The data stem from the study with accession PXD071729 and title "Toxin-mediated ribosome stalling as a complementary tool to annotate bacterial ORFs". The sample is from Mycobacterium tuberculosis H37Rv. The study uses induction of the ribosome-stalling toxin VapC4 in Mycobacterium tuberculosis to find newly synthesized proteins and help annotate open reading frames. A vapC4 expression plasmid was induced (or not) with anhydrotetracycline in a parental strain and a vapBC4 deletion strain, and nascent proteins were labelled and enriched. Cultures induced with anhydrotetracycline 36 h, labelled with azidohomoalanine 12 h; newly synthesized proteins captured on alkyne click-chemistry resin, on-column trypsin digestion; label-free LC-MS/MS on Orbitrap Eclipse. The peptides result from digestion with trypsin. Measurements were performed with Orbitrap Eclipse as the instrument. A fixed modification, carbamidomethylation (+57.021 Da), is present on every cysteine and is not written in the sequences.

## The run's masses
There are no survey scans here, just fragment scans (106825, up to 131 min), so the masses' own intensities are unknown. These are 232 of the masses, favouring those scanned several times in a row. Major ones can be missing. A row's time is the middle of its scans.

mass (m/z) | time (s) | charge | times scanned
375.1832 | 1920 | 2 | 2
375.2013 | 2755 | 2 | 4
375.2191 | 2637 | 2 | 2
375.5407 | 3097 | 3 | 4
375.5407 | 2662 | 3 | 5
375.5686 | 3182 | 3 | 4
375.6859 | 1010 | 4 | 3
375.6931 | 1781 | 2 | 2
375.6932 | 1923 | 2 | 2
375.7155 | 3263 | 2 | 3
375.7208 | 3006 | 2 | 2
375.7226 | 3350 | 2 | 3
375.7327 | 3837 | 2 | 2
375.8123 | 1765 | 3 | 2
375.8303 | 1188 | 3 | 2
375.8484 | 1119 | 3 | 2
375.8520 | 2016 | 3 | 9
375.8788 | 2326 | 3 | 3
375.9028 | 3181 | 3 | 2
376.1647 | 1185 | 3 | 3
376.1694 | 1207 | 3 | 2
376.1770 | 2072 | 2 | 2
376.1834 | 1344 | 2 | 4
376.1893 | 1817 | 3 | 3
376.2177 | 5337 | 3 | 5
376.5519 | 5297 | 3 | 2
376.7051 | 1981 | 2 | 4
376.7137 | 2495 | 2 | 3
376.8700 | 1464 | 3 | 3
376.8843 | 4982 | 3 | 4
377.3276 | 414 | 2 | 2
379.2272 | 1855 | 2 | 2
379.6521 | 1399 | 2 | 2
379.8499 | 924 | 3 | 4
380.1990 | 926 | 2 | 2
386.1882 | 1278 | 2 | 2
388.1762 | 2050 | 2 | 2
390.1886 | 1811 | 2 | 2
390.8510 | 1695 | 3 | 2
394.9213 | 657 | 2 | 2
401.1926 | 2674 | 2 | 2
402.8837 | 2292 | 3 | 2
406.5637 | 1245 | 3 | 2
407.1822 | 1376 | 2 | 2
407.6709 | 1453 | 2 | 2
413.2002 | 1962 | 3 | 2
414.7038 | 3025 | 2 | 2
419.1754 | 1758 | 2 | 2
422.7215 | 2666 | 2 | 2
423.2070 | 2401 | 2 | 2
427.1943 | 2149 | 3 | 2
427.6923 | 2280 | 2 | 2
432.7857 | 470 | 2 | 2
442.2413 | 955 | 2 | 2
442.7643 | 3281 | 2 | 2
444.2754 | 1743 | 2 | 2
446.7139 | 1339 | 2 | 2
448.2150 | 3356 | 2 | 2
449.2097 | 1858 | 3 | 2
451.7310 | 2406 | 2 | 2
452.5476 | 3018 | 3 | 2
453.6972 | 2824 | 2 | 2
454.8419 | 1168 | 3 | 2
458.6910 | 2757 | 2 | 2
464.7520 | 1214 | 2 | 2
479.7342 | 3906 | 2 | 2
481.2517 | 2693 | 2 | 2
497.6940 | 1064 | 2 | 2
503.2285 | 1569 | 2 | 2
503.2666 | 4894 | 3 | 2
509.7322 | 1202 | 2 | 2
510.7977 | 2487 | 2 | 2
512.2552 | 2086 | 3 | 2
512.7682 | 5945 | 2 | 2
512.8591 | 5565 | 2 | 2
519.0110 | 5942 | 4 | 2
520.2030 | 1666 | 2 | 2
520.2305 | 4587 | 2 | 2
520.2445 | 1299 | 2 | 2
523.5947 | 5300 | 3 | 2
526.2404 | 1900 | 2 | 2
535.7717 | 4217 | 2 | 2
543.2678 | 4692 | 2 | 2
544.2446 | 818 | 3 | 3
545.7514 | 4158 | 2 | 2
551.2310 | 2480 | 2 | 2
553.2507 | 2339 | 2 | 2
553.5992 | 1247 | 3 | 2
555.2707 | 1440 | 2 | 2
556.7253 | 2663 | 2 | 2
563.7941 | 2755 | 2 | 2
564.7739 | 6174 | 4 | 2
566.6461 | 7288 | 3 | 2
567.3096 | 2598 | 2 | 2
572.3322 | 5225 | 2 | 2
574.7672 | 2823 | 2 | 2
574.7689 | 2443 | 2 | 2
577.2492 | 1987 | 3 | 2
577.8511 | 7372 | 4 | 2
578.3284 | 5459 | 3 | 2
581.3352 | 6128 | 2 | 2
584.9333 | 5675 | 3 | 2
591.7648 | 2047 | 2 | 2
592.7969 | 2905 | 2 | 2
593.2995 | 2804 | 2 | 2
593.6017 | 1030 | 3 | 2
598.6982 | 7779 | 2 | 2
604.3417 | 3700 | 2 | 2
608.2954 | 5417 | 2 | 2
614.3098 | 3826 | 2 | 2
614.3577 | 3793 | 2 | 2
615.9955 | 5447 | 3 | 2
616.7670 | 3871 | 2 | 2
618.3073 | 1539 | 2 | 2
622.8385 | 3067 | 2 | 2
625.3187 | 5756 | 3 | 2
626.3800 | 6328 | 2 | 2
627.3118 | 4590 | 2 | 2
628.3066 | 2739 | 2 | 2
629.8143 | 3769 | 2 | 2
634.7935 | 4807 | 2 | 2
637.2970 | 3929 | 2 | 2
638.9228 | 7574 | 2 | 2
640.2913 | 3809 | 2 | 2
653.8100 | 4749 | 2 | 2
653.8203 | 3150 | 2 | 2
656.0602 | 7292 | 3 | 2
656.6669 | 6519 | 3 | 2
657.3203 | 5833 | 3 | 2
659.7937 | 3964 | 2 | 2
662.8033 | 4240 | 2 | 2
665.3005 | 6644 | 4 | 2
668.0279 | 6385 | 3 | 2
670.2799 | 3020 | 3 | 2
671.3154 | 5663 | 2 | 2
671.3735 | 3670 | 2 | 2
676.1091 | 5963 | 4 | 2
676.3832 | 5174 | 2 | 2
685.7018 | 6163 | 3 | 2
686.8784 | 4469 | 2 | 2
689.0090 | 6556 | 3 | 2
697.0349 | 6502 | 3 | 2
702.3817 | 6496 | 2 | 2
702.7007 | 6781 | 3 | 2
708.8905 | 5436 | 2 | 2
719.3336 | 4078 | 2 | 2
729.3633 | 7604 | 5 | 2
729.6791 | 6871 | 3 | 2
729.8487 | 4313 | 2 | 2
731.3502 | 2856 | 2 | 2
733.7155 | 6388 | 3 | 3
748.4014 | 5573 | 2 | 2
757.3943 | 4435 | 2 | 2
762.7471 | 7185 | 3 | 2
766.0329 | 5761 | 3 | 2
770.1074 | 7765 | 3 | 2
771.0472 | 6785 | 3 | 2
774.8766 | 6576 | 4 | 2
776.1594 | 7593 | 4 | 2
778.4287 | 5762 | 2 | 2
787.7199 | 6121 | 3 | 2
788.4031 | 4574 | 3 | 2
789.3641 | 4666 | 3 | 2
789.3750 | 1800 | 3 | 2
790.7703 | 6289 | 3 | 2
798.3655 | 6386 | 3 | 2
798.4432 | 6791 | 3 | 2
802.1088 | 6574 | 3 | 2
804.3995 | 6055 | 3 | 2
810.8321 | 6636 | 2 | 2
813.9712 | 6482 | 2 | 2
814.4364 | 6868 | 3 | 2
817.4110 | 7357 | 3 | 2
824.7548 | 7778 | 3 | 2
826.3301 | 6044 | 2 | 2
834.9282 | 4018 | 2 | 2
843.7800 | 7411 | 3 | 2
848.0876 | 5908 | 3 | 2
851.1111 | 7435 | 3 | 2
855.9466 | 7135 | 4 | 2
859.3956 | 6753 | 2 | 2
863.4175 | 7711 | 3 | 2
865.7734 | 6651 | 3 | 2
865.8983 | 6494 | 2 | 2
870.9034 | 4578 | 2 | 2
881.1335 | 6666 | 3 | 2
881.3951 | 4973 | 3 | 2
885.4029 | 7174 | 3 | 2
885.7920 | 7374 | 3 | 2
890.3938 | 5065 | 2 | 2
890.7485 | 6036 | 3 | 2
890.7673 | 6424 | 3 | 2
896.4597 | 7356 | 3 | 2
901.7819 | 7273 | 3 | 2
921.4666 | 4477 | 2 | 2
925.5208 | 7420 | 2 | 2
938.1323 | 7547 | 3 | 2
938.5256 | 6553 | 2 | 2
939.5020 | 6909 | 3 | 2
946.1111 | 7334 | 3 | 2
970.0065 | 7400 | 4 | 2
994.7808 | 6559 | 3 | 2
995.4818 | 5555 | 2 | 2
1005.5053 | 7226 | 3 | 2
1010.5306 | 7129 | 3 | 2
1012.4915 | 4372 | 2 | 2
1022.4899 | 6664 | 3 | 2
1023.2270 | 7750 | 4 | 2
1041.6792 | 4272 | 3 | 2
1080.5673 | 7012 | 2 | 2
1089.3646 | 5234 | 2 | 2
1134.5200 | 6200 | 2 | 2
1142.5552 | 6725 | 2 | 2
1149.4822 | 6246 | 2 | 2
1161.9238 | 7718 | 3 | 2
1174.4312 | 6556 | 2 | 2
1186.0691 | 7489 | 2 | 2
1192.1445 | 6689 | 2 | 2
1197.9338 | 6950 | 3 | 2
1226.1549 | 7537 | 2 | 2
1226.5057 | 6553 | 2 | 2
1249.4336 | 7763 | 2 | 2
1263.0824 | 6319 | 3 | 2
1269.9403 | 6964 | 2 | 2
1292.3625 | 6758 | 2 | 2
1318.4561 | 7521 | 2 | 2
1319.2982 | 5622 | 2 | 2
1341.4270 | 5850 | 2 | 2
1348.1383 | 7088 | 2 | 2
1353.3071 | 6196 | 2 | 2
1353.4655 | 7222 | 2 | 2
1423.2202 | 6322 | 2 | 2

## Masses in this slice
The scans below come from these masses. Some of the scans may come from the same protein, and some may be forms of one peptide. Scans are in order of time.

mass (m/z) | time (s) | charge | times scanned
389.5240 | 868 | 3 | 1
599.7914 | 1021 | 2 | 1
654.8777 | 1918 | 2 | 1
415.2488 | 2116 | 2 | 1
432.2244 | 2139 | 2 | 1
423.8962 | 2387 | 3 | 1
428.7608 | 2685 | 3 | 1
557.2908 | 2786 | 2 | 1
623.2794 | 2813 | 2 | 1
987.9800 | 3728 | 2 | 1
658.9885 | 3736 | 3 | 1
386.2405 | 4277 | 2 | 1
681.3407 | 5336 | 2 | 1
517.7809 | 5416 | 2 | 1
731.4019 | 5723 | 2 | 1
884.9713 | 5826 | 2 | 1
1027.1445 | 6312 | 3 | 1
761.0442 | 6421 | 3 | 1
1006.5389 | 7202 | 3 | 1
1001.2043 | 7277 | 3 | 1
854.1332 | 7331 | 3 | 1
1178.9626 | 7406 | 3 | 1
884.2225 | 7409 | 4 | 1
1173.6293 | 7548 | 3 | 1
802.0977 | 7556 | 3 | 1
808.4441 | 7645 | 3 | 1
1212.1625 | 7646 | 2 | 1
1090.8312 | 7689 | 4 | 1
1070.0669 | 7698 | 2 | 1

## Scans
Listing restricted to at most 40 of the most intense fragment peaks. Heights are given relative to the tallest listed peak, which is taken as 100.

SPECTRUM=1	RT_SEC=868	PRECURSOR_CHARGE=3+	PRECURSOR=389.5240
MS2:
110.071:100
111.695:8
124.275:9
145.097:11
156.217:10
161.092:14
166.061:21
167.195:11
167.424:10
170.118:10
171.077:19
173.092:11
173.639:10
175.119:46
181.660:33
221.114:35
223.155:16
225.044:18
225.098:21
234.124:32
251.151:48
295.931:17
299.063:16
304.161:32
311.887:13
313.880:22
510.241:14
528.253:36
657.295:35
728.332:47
Proposed peptides:
* LHSTAESHER (confidence 99%)
From: ATP-dependent 6-phosphofructokinase (pfkA, P9WID7)
Explained peaks:
110.071,immonium H
145.097,TA-CO internal
173.092,TA internal
175.119,y1
221.114,y3^2+
223.155,a2
225.098,HS internal
251.151,b2
304.161,y2
510.241,y4-H2O
528.253,y4
657.295,y5
728.332,y6

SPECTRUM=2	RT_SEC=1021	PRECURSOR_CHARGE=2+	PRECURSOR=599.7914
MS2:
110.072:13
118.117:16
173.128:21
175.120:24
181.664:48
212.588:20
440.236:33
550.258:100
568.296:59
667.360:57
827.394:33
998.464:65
Proposed peptides:
* VTGNCVQHQR (confidence 99%)
From: Small ribosomal subunit protein bS18A (rpsR1, P9WH49)
Explained peaks:
110.072,immonium H
173.128,a2
175.120,y1
440.236,y3
550.258,y9^2+
568.296,y4
667.360,y5
827.394,y6
998.464,y8

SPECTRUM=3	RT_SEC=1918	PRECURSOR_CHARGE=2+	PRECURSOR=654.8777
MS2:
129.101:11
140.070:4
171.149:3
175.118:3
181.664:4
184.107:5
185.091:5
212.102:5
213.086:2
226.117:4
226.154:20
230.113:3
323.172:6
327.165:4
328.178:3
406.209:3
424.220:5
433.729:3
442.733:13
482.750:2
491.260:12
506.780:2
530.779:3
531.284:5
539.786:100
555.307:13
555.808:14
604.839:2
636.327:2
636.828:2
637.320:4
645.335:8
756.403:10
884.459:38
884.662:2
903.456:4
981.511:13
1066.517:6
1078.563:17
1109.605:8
Proposed peptides: unassigned
Several fragments fit a peptide of similar m/z: QTPPQTPGGTAPR, charge 2, m/z 654.34; its peaks: y1 175.118, b2 230.113, b3 327.165, b4 424.220, y8 756.403, y9 884.459, y10 981.511, y11 1078.563

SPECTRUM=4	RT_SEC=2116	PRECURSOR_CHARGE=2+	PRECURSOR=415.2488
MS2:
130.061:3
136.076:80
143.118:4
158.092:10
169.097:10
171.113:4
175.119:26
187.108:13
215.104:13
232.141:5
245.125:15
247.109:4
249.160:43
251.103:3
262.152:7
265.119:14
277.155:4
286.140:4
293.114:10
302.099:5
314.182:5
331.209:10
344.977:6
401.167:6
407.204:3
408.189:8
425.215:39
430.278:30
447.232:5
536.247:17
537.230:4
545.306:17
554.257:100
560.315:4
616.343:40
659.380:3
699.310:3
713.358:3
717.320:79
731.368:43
Proposed peptides:
* VAVITGGGR (confidence 90%)
From: Uncharacterized oxidoreductase Rv0927c (Rv0927c, P9WGQ5)
Explained peaks:
143.118,a2
158.092,y1-NH3
171.113,b2
175.119,y1
232.141,y2
447.232,y5
560.315,y6
659.380,y7

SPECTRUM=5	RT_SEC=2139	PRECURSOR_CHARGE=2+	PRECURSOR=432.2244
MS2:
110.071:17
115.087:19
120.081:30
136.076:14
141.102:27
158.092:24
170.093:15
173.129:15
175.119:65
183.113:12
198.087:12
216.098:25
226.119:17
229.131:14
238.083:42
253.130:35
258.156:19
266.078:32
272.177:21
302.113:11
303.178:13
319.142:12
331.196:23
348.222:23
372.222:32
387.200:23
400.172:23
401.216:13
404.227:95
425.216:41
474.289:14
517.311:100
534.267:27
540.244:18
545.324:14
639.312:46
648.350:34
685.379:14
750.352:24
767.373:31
Proposed peptides:
* GGTMLGTAR (confidence 99%)
From: ATP-dependent 6-phosphofructokinase (pfkA, P9WID7)
Explained peaks:
158.092,y1-NH3
175.119,y1
198.087,b3-H2O
216.098,b3
229.131,y2-NH3
387.200,y4-NH3
404.227,y4
517.311,y5
648.350,y6

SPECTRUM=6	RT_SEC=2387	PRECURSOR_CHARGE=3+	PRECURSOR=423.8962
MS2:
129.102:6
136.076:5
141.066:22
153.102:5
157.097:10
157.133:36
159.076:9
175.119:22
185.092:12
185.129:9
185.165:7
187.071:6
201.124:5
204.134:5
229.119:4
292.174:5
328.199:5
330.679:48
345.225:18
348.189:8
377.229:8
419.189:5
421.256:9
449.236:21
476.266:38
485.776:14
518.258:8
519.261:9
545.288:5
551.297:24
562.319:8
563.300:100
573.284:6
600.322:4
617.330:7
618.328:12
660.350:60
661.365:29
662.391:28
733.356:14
Proposed peptides:
* APMEQATPLRR (confidence 90%)
From: Uncharacterized oxidoreductase Rv0927c (Rv0927c, P9WGQ5)
Explained peaks:
175.119,y1
421.256,y7^2+
485.776,y8^2+
551.297,y9^2+

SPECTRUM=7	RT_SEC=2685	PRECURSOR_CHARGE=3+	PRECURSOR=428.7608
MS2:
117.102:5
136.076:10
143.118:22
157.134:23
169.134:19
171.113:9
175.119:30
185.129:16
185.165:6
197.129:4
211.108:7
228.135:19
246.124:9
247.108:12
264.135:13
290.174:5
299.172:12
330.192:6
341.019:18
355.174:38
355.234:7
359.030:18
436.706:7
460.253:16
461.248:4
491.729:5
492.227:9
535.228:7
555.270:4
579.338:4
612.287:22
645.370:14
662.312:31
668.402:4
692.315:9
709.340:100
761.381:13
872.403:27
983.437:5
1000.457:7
Proposed peptides: unassigned

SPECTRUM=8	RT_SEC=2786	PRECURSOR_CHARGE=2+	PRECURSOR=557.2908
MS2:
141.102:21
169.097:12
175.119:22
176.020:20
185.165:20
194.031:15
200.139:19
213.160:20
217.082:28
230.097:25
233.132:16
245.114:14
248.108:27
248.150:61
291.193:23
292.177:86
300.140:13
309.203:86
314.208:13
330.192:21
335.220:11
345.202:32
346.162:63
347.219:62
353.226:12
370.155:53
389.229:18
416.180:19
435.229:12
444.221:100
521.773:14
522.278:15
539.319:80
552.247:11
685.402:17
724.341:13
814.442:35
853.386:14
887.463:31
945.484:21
Proposed peptides:
* APMEQATPLR (confidence 90%)
From: Uncharacterized oxidoreductase Rv0927c (Rv0927c, P9WGQ5)
Explained peaks:
141.102,a2
169.097,b2
175.119,y1
300.140,b3
521.773,y9^2+
522.278,y9^2+ iso1
685.402,y6
814.442,y7
945.484,y8

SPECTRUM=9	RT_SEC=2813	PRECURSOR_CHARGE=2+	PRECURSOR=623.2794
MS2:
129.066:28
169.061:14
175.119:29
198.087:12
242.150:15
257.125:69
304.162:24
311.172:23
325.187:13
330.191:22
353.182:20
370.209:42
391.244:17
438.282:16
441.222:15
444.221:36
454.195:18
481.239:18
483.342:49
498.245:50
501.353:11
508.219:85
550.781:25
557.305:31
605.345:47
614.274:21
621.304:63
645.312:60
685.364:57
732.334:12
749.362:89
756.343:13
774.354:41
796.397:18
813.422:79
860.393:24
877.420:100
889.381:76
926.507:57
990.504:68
Proposed peptides:
* EGGLDEFGHER (confidence 99%)
From: ATP-dependent 6-phosphofructokinase (pfkA, P9WID7)
Explained peaks:
169.061,b2-H2O
175.119,y1
304.162,y2
441.222,y3
454.195,b5-H2O
498.245,y4
614.274,precursor-H2O^2+
645.312,y5
756.343,y6-H2O
774.354,y6
889.381,y7
Probable co-eluting peptide: GAQLQQLGM[+15.9949]ER, charge 2, m/z 623.82; its peaks: b2 129.066, b3 257.125, b4 370.209, y4 508.219, y5 621.304, y6 749.362, y7 877.420, y8 990.504

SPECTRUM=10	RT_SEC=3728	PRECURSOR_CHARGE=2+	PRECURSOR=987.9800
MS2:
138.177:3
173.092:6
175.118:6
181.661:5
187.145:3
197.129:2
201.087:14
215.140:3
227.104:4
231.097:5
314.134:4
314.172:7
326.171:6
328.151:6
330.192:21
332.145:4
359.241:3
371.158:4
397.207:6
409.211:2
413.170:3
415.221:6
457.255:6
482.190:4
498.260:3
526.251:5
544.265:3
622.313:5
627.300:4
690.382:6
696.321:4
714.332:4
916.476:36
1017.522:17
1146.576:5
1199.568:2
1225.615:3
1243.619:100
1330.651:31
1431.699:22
Proposed peptides:
* AELTETSPETPETTEAIR (confidence 99%)
From: Epoxide hydrolase EphG (ephG, O33283)
Explained peaks:
173.092,a2
175.118,y1
187.145,LT-CO internal
197.129,LT-H2O internal
201.087,b2
215.140,LT internal
227.104,PE internal
231.097,TE internal
314.134,SPE internal
314.172,b3
328.151,PET internal
332.145,TET internal
359.241,y3
397.207,b4-H2O
415.221,b4
526.251,b5-H2O
544.265,b5
622.313,y11^2+
627.300,b6-H2O
690.382,y6
714.332,b7-H2O
916.476,y8
1017.522,y9
1146.576,y10
1225.615,y11-H2O
1243.619,y11
1330.651,y12
1431.699,y13

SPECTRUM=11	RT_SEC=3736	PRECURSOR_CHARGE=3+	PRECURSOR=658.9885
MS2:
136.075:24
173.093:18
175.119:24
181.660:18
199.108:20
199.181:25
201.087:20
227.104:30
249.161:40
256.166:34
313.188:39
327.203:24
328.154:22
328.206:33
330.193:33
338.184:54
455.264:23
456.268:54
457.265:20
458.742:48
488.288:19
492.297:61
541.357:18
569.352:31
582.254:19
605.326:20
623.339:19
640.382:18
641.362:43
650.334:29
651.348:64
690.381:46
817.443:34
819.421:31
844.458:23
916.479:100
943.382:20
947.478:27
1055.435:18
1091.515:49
The same neutral mass as scan 10, at another charge and at about the same time. Recurring here: scan 10's b2, y1, y6 and y8.
Proposed peptides:
* AELTETSPETPETTEAIR (confidence 90%)
From: Epoxide hydrolase EphG (ephG, O33283)
Explained peaks:
173.093,a2
175.119,y1
201.087,b2
328.154,PET internal
458.742,y8^2+
488.288,y4
690.381,y6
819.421,y7
916.479,y8

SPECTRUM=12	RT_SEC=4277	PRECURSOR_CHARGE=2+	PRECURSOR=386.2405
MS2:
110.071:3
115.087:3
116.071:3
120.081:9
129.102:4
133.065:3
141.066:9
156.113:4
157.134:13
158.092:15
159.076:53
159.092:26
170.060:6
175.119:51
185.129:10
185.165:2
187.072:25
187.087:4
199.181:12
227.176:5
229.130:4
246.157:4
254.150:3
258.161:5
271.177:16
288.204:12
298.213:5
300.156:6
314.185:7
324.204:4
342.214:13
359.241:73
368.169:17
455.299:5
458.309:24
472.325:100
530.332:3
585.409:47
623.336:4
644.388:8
Proposed peptides:
* DALLALR (confidence 65%)
* DALIALR (confidence 30%)
Mass alone cannot separate the I and L versions.
From: Probable methanol dehydrogenase transcriptional regulatory protein MoxR2 (moxR2, I6YGX9)
Explained peaks for the first candidate:
157.134,AL-CO internal
158.092,y1-NH3
159.076,a2
175.119,y1
185.129,AL internal
187.072,b2
199.181,LL-CO internal
227.176,LL internal
271.177,y2-NH3
288.204,y2
298.213,ALL internal
300.156,b3
342.214,y3-NH3
359.241,y3
455.299,y4-NH3
472.325,y4
585.409,y5

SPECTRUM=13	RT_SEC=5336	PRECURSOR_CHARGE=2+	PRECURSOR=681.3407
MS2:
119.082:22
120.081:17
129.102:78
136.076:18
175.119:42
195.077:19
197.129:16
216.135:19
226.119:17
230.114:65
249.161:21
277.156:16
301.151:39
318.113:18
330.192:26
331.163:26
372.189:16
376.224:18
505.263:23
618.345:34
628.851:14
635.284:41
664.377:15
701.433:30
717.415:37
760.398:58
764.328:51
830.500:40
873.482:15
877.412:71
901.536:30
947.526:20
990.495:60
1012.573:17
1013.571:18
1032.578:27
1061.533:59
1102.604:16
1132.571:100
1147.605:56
Proposed peptides:
* TQAALLEAMEER (confidence 99%)
From: Probable methanol dehydrogenase transcriptional regulatory protein MoxR2 (moxR2, I6YGX9)
Explained peaks:
175.119,y1
230.114,b2
301.151,b3
372.189,b4
635.284,y5
764.328,y6
877.412,y7
990.495,y8
1061.533,y9
1132.571,y10

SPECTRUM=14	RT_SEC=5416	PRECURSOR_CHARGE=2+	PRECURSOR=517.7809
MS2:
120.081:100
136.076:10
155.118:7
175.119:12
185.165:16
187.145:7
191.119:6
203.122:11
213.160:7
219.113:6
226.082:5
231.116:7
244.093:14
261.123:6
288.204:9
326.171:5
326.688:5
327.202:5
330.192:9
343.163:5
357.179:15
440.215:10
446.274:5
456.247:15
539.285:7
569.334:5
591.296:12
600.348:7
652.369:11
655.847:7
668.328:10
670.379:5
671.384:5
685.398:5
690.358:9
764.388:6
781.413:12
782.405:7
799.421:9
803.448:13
Proposed peptides:
* VMLVEVMGR with an M+1 precursor (confidence 99%)
From: ATP-dependent 6-phosphofructokinase (pfkA, P9WID7)
Explained peaks:
175.119,y1
203.122,a2
231.116,b2
591.296,y5
671.384,b6
690.358,y6
803.448,y7

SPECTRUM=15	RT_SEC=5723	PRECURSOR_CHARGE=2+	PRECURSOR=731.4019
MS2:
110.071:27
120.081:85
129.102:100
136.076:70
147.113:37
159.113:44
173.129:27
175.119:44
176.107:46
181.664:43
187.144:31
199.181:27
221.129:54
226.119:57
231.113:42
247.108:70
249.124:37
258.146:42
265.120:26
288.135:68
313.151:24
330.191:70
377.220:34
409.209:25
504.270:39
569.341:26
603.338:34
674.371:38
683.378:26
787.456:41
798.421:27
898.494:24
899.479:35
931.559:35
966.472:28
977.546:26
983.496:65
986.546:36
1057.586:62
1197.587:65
Proposed peptides:
* FTGVAAQLAVEVEK (confidence 99%)
From: ATP-dependent 6-phosphofructokinase (pfkA, P9WID7)
Explained peaks:
120.081,immonium F
129.102,y1-H2O
147.113,y1
221.129,a2
231.113,b2-H2O
249.124,b2
258.146,y2-H2O
288.135,b3-H2O
504.270,y4
603.338,y5
674.371,y6
787.456,y7
898.494,y8-NH3
986.546,y9
1057.586,y10

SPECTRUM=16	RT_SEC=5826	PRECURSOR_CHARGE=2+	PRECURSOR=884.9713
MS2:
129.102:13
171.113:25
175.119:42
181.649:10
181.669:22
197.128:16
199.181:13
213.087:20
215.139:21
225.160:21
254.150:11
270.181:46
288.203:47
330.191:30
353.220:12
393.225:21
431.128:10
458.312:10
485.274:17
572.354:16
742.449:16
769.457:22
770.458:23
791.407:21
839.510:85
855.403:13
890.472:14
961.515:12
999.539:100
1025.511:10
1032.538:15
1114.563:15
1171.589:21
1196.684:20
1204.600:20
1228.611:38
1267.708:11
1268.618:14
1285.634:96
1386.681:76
Proposed peptides:
* IGVLTGGGDCPGLNAVIR (confidence 99%)
From: ATP-dependent 6-phosphofructokinase (pfkA, P9WID7)
Explained peaks:
171.113,b2
175.119,y1
197.128,LT-H2O internal
215.139,LT internal
270.181,b3
288.203,y2
458.312,y4
572.354,y5
791.407,y16-NH3^2+
839.510,y8
999.539,y9
1114.563,y10
1171.589,y11
1228.611,y12
1285.634,y13
1386.681,y14

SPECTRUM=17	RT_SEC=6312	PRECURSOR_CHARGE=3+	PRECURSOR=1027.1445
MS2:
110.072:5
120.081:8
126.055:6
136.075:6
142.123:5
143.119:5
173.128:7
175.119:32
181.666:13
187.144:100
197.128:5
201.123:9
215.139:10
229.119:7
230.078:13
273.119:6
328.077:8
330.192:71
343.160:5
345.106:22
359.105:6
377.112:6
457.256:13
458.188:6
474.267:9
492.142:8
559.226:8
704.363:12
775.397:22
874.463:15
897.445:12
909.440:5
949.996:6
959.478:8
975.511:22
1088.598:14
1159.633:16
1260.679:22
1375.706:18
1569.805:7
Proposed peptides:
* TIDNDIDCTDVTFGHDTALTVATEAIDR (confidence 99%)
From: ATP-dependent 6-phosphofructokinase (pfkA, P9WID7)
Explained peaks:
110.072,immonium H
120.081,immonium F
173.128,VT-CO internal
175.119,y1
187.144,a2
197.128,b2-H2O
201.123,VT internal
215.139,b2
229.119,ID internal
230.078,DN internal
273.119,y2-NH3
343.160,IDN internal
345.106,DND internal
359.105,DCT-H2O internal
377.112,DCT internal
458.188,IDND internal
474.267,y4
492.142,DCTD internal
704.363,y6
775.397,y7
874.463,y8
975.511,y9
1088.598,y10
1159.633,y11
1260.679,y12
1375.706,y13

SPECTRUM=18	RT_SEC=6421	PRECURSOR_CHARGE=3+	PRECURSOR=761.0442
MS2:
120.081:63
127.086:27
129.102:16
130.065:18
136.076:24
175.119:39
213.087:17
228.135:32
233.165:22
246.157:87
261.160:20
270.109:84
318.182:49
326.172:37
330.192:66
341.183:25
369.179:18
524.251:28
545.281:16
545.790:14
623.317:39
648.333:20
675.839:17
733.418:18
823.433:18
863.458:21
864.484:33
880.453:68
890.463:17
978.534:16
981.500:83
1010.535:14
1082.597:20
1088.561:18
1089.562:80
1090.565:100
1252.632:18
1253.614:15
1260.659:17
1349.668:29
Proposed peptides:
* VQFTPDLMPGDVTGSLVYDAR (confidence 99%)
From: Probable methanol dehydrogenase transcriptional regulatory protein MoxR2 (moxR2, I6YGX9)
Explained peaks:
120.081,immonium F
136.076,immonium Y
175.119,y1
228.135,b2
246.157,y2
270.109,PGD internal
326.172,PDL internal
369.179,PGDV internal
524.251,y4
623.317,y5
823.433,y7
880.453,y8
981.500,y9
1252.632,y12
1349.668,y13

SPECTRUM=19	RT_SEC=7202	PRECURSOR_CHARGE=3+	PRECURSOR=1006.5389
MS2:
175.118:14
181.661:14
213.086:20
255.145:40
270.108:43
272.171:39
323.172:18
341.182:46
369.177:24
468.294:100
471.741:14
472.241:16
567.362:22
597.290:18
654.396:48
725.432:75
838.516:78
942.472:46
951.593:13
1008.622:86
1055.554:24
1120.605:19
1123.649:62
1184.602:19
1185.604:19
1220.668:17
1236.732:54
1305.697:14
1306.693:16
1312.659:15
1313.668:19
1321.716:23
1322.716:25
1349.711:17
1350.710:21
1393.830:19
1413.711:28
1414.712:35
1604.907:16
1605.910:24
Proposed peptides:
* VM[+15.9949]LRPEAELEGATPDGVLDGILASVPVPR (confidence 99%)
From: Probable methanol dehydrogenase transcriptional regulatory protein MoxR2 (moxR2, I6YGX9)
Explained peaks:
175.118,y1
213.086,PD internal
255.145,y2-NH3
270.108,PDG internal
272.171,y2
369.177,PDGV internal
468.294,y4
471.741,b8^2+
472.241,b8^2+ iso1
567.362,y5
597.290,PDGVLD internal
654.396,y6
725.432,y7
838.516,y8
942.472,b8
951.593,y9
1008.622,y10
1055.554,b9
1120.605,b10-CH4SO
1123.649,y11
1184.602,b10
1185.604,b10 iso1
1236.732,y12
1312.659,b12
1313.668,b12 iso1
1349.711,b13-CH4SO
1350.710,b13-CH4SO iso1
1413.711,b13
1414.712,b13 iso1
1604.907,y16
1605.910,y16 iso1

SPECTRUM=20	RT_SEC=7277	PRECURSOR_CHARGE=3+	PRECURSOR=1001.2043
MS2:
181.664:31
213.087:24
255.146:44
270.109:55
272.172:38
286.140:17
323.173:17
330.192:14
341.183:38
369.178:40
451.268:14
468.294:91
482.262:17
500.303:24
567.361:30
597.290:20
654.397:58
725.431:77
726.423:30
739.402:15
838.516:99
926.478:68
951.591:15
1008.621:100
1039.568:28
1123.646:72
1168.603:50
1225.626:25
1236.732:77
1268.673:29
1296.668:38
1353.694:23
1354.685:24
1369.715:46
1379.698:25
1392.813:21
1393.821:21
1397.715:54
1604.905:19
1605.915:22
Relative to scan 19, the neutral mass is about 16.00 Da lighter. The peaks in common include that scan's y6, y7, y8, y9, y10, y11, y12 and y16. Shifted by that mass: scan 19's b8 to 926.478, b9 to 1039.568, b10 to 1168.603, b12 to 1296.668, b13 to 1397.715.
Proposed peptides:
* VMLRPEAELEGATPDGVLDGILASVPVPR (confidence 99%)
From: Probable methanol dehydrogenase transcriptional regulatory protein MoxR2 (moxR2, I6YGX9)
Explained peaks:
213.087,PD internal
255.146,y2-NH3
270.109,PDG internal
272.172,y2
286.140,LDG internal
369.178,PDGV internal
451.268,y4-NH3
468.294,y4
482.262,PDGVL internal
500.303,b4
567.361,y5
597.290,PDGVLD internal
654.397,y6
725.431,y7
838.516,y8
926.478,b8
951.591,y9
1008.621,y10
1039.568,b9
1123.646,y11
1168.603,b10
1225.626,b11
1236.732,y12
1268.673,a12
1296.668,b12
1369.715,a13
1379.698,b13-H2O
1392.813,y14
1393.821,y14 iso1
1397.715,b13
1604.905,y16
1605.915,y16 iso1

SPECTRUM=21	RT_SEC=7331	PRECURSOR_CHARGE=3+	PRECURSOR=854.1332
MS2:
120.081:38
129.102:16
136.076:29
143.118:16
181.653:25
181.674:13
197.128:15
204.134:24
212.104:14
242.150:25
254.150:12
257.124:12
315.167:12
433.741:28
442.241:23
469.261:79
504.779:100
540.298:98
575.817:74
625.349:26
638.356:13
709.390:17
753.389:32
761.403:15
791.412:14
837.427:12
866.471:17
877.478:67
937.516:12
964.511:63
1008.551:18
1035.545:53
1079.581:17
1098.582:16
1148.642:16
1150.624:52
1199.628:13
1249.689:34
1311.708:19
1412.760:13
Proposed peptides:
* RLGDPVDIAAAAVYLASPAGSFLTGK (confidence 99%)
From: Uncharacterized oxidoreductase Rv0927c (Rv0927c, P9WGQ5)
Explained peaks:
120.081,immonium F
129.102,y1-H2O
136.076,immonium Y
197.128,PV internal
204.134,y2
242.150,AAV internal
433.741,b8^2+
442.241,b4
469.261,b9^2+
504.779,b10^2+
540.298,b11^2+
575.817,b12^2+
625.349,b13^2+
638.356,b6
709.390,y7
753.389,b7
866.471,b8
877.478,y9
937.516,b9
964.511,y10
1008.551,b10
1035.545,y11
1079.581,b11
1148.642,y12
1150.624,b12
1249.689,b13
1311.708,y13
1412.760,b14

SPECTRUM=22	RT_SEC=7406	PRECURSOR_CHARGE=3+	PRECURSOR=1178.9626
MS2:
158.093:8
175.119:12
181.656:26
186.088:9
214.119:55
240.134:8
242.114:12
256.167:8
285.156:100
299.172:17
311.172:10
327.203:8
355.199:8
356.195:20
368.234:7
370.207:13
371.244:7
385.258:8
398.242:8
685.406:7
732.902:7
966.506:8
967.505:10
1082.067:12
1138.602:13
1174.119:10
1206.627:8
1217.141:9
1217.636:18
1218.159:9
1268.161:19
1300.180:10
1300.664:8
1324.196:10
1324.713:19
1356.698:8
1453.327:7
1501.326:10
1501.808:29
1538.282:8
Proposed peptides:
* VNAIAPGSILTSALEVVAANDELRAPM[+15.9949]EQATPLR with an M+1 precursor (confidence 50%)
* VNAIAPGSILTSALEVVAAN[+0.9840]DELRAPM[+15.9949]EQATPLR (confidence 5%)
A deamidated peptide is hard to tell from a heavier isotope of the unmodified one.
From: Uncharacterized oxidoreductase Rv0927c (Rv0927c, P9WGQ5), if the peptide is right
Explained peaks for the first candidate:
158.093,y1-NH3
175.119,y1
214.119,b2
242.114,PGS internal
256.167,AIA internal
285.156,b3
299.172,NAI internal
355.199,PGSI internal
356.195,VAAN internal
368.234,y3-NH3
370.207,NAIA internal
385.258,y3
398.242,b4
685.406,y6

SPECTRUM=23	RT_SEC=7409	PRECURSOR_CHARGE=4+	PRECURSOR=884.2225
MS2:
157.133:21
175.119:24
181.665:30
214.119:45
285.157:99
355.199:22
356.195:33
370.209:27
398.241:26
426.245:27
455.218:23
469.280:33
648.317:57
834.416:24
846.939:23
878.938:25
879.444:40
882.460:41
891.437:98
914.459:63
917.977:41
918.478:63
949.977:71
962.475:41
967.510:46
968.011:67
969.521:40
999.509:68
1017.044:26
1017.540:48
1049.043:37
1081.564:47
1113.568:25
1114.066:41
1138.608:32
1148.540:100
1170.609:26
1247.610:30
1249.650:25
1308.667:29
Proposed peptides:
* VNAIAPGSILTSALEVVAANDELRAPM[+15.9949]EQATPLR (confidence 90%)
From: Uncharacterized oxidoreductase Rv0927c (Rv0927c, P9WGQ5)
Explained peaks:
175.119,y1
214.119,b2
285.157,b3
355.199,PGSI internal
356.195,VAAN internal
370.209,NAIA internal
398.241,b4
469.280,b5
846.939,y15-CH4SO^2+
878.938,y15^2+
879.444,y15^2+ iso1
882.460,y16-CH4SO^2+
914.459,y16^2+
917.977,y17-CH4SO^2+
918.478,y17-CH4SO^2+ iso1
949.977,y17^2+
967.510,y18-CH4SO^2+
968.011,y18-CH4SO^2+ iso1
999.509,y18^2+
1017.044,y19-CH4SO^2+
1017.540,y19-CH4SO^2+ iso1
1049.043,y19^2+
1081.564,y20-CH4SO^2+
1113.568,y20^2+
1114.066,y20^2+ iso1

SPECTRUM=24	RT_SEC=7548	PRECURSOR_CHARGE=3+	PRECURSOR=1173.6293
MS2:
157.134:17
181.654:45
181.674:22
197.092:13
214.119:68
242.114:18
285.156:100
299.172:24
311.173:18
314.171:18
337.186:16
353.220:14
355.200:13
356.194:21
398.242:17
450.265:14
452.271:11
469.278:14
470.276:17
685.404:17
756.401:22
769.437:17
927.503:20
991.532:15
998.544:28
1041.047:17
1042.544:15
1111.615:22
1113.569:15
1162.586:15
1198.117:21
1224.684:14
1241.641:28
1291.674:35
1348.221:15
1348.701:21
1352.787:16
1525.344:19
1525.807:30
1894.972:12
Proposed peptides:
* VNAIAPGSILTSALEVVAANDELRAPMEQATPLR with an M+1 precursor (confidence 70%)
* VNAIAPGSILTSALEVVAAN[+0.9840]DELRAPMEQATPLR (confidence 20%)
A deamidated peptide is hard to tell from a heavier isotope of the unmodified one.
From: Uncharacterized oxidoreductase Rv0927c (Rv0927c, P9WGQ5)
Explained peaks for the first candidate:
197.092,b2-NH3
214.119,b2
242.114,PGS internal
285.156,b3
299.172,NAI internal
314.171,ALE internal
353.220,AIAP internal
355.200,PGSI internal
356.194,VAAN internal
398.242,b4
469.278,b5
470.276,ELRA internal
685.404,y6
756.401,y13^2+
1041.047,y19^2+
1042.544,y9
1113.569,y10
1291.674,y24^2+
1348.221,y25^2+

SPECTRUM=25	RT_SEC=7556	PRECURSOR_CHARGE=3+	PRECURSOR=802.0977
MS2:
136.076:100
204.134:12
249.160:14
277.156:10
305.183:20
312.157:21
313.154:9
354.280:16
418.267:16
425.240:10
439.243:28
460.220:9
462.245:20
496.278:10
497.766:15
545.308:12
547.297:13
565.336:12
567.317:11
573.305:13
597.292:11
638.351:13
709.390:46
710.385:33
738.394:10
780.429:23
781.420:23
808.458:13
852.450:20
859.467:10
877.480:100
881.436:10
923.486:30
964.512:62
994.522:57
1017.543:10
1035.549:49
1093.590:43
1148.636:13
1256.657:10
Compared with scan 21, this peptide measures about 156.11 Da lighter. The peaks in common include that scan's y2, y7, y9, y10, y11 and y12. Shifted by that mass: that scan's b7 to 597.292 (b6 here), b10 to 852.450 (b9 here), b11 to 923.486 (b10 here), b12 to 994.522 (b11 here), b13 to 1093.590 (b12 here).
Proposed peptides:
* LGDPVDIAAAAVYLASPAGSFLTGK (confidence 99%)
From: Uncharacterized oxidoreductase Rv0927c (Rv0927c, P9WGQ5)
Explained peaks:
136.076,immonium Y
204.134,y2
249.160,YL-CO internal
277.156,YL internal
305.183,y3
312.157,DPV internal
313.154,SPAG internal
418.267,y4
425.240,PVDI internal
439.243,y9^2+
460.220,PAGSF internal
496.278,PVDIA internal
565.336,y5
567.317,PVDIAA internal
573.305,PAGSFL internal
597.292,b6
709.390,y7
780.429,y8
852.450,b9
859.467,y9-H2O
877.480,y9
923.486,b10
964.512,y10
994.522,b11
1017.543,y11-H2O
1035.549,y11
1093.590,b12
1148.636,y12
1256.657,b13

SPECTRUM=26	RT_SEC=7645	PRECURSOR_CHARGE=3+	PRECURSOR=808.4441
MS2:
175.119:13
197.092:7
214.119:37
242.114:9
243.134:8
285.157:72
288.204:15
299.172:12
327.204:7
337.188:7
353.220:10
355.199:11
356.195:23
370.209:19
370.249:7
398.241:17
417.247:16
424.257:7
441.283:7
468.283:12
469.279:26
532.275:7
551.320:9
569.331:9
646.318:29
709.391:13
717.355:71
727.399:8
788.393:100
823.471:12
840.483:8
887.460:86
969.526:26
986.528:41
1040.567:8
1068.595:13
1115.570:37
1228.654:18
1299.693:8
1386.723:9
Relative to scan 23, this peptide measures about 1110.55 Da lighter. The peaks in common include that scan's b2, b3, b4, b5 and y1.
Proposed peptides:
* VNAIAPGSILTSALEVVAANDELR (confidence 99%)
From: Uncharacterized oxidoreductase Rv0927c (Rv0927c, P9WGQ5)
Explained peaks:
175.119,y1
197.092,b2-NH3
214.119,b2
242.114,PGS internal
243.134,LE internal
285.157,b3
288.204,y2
299.172,NAI internal
353.220,AIAP internal
355.199,PGSI internal
356.195,VAAN internal
370.209,NAIA internal
370.249,a4
398.241,b4
417.247,y3
441.283,a5
468.283,PGSIL internal
469.279,b5
532.275,y4
569.331,PGSILT internal
646.318,y5
717.355,y6
788.393,y7
823.471,b9
887.460,y8
986.528,y9
1115.570,y10
1228.654,y11
1299.693,y12
1386.723,y13

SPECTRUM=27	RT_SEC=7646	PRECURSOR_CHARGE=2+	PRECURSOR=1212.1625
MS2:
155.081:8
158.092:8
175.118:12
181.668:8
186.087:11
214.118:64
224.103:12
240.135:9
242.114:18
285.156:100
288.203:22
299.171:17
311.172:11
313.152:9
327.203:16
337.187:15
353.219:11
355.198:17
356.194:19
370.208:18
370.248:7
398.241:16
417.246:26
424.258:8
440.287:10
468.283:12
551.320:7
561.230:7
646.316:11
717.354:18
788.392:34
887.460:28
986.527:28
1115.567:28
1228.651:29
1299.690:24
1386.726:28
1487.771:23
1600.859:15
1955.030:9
The same neutral mass as scan 26, in a different charge state and at about the same time. Shared peaks include that scan's y6, y7, y8, y9, y10, y11, y12 and y13.
Proposed peptides:
* VNAIAPGSILTSALEVVAANDELR (confidence 99%)
From: Uncharacterized oxidoreductase Rv0927c (Rv0927c, P9WGQ5)
Explained peaks:
155.081,PG internal
158.092,y1-NH3
175.118,y1
186.087,NA internal
214.118,b2
224.103,PGS-H2O internal
242.114,PGS internal
285.156,b3
288.203,y2
299.171,NAI internal
313.152,APGS internal
353.219,AIAP internal
355.198,PGSI internal
356.194,VAAN internal
370.208,NAIA internal
370.248,a4
398.241,b4
417.246,y3
468.283,PGSIL internal
646.316,y5
717.354,y6
788.392,y7
887.460,y8
986.527,y9
1115.567,y10
1228.651,y11
1299.690,y12
1386.726,y13
1487.771,y14
1600.859,y15
1955.030,y19

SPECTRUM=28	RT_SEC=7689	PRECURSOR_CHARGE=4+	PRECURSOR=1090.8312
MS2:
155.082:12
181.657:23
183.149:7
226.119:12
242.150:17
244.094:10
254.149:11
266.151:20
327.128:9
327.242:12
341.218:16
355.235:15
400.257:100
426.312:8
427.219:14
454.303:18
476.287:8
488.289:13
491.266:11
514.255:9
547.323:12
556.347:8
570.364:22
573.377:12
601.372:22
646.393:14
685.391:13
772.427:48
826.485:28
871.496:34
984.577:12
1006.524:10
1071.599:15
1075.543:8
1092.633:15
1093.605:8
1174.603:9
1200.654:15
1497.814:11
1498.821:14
Proposed peptides: not identified

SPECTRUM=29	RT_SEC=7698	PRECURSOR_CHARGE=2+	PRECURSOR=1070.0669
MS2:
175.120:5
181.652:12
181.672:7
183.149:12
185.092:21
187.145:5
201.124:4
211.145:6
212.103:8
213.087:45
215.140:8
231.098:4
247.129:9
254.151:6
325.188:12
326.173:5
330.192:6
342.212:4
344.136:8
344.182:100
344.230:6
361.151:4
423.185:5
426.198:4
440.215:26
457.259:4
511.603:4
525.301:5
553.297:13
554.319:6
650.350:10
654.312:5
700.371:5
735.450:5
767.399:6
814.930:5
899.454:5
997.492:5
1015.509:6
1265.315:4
Proposed peptides:
* TLEVDGGLTFPNLDLPIPDL (confidence 90%)
From: Uncharacterized oxidoreductase Rv0927c (Rv0927c, P9WGQ5)
Explained peaks:
187.145,a2
215.140,b2
247.129,y2
325.188,PNL internal
326.173,b3-H2O
344.182,b3
440.215,PNLD internal
553.297,PNLDL internal
554.319,y5
650.350,PNLDLP internal
654.312,b7-H2O
767.399,b8-H2O
1015.509,b10-H2O

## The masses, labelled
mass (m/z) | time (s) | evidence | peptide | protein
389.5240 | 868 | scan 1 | LHSTAESHER | pfkA
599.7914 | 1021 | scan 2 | VTGNCVQHQR | rpsR1
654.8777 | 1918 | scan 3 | no label | -
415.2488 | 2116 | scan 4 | VAVITGGGR | Rv0927c
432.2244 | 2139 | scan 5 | GGTMLGTAR | pfkA
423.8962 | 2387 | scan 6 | APMEQATPLRR | Rv0927c
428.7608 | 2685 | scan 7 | no label | -
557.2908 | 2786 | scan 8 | APMEQATPLR | Rv0927c
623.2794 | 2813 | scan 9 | EGGLDEFGHER | pfkA
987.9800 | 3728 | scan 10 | AELTETSPETPETTEAIR | ephG
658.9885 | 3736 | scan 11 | AELTETSPETPETTEAIR | ephG
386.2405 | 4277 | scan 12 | DALLALR (I or L uncertain) | moxR2
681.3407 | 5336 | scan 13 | TQAALLEAMEER | moxR2
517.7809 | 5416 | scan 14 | VMLVEVMGR with an M+1 precursor | pfkA
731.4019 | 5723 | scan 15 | FTGVAAQLAVEVEK | pfkA
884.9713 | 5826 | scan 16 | IGVLTGGGDCPGLNAVIR | pfkA
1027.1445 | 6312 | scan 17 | TIDNDIDCTDVTFGHDTALTVATEAIDR | pfkA
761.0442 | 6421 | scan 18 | VQFTPDLMPGDVTGSLVYDAR | moxR2
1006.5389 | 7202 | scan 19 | VM[+15.9949]LRPEAELEGATPDGVLDGILASVPVPR | moxR2
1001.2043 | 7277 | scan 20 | VMLRPEAELEGATPDGVLDGILASVPVPR | moxR2
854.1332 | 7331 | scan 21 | RLGDPVDIAAAAVYLASPAGSFLTGK | Rv0927c
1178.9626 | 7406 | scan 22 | VNAIAPGSILTSALEVVAANDELRAPM[+15.9949]EQATPLR with an M+1 precursor (uncertain) | Rv0927c, if the peptide is right
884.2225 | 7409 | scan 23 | VNAIAPGSILTSALEVVAANDELRAPM[+15.9949]EQATPLR | Rv0927c
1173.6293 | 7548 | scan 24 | VNAIAPGSILTSALEVVAANDELRAPMEQATPLR with an M+1 precursor (uncertain) | Rv0927c
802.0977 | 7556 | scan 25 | LGDPVDIAAAAVYLASPAGSFLTGK | Rv0927c
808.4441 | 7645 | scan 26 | VNAIAPGSILTSALEVVAANDELR | Rv0927c
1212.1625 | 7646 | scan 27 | VNAIAPGSILTSALEVVAANDELR | Rv0927c
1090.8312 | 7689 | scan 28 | no label | -
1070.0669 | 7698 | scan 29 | TLEVDGGLTFPNLDLPIPDL | Rv0927c

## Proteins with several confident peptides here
- Scans 1, 5, 9, 14, 15, 16 and 17: 7 peptides of ATP-dependent 6-phosphofructokinase (pfkA, P9WID7). These scans cover residues 3-20, 65-73, 126-172 and 236-260 of its 343 residues.
- Scans 4, 6, 8, 21, 23, 24, 25, 26, 27 and 29: 8 peptides of Uncharacterized oxidoreductase Rv0927c (Rv0927c, P9WGQ5). These scans cover residues 12-20 and 184-263 of its 263 residues. Scan 22 may belong here too.
- Scans 12, 13, 18, 19 and 20: 4 peptides of Probable methanol dehydrogenase transcriptional regulatory protein MoxR2 (moxR2, I6YGX9). These scans cover residues 50-56, 111-131, 159-170 and 330-358 of its 358 residues.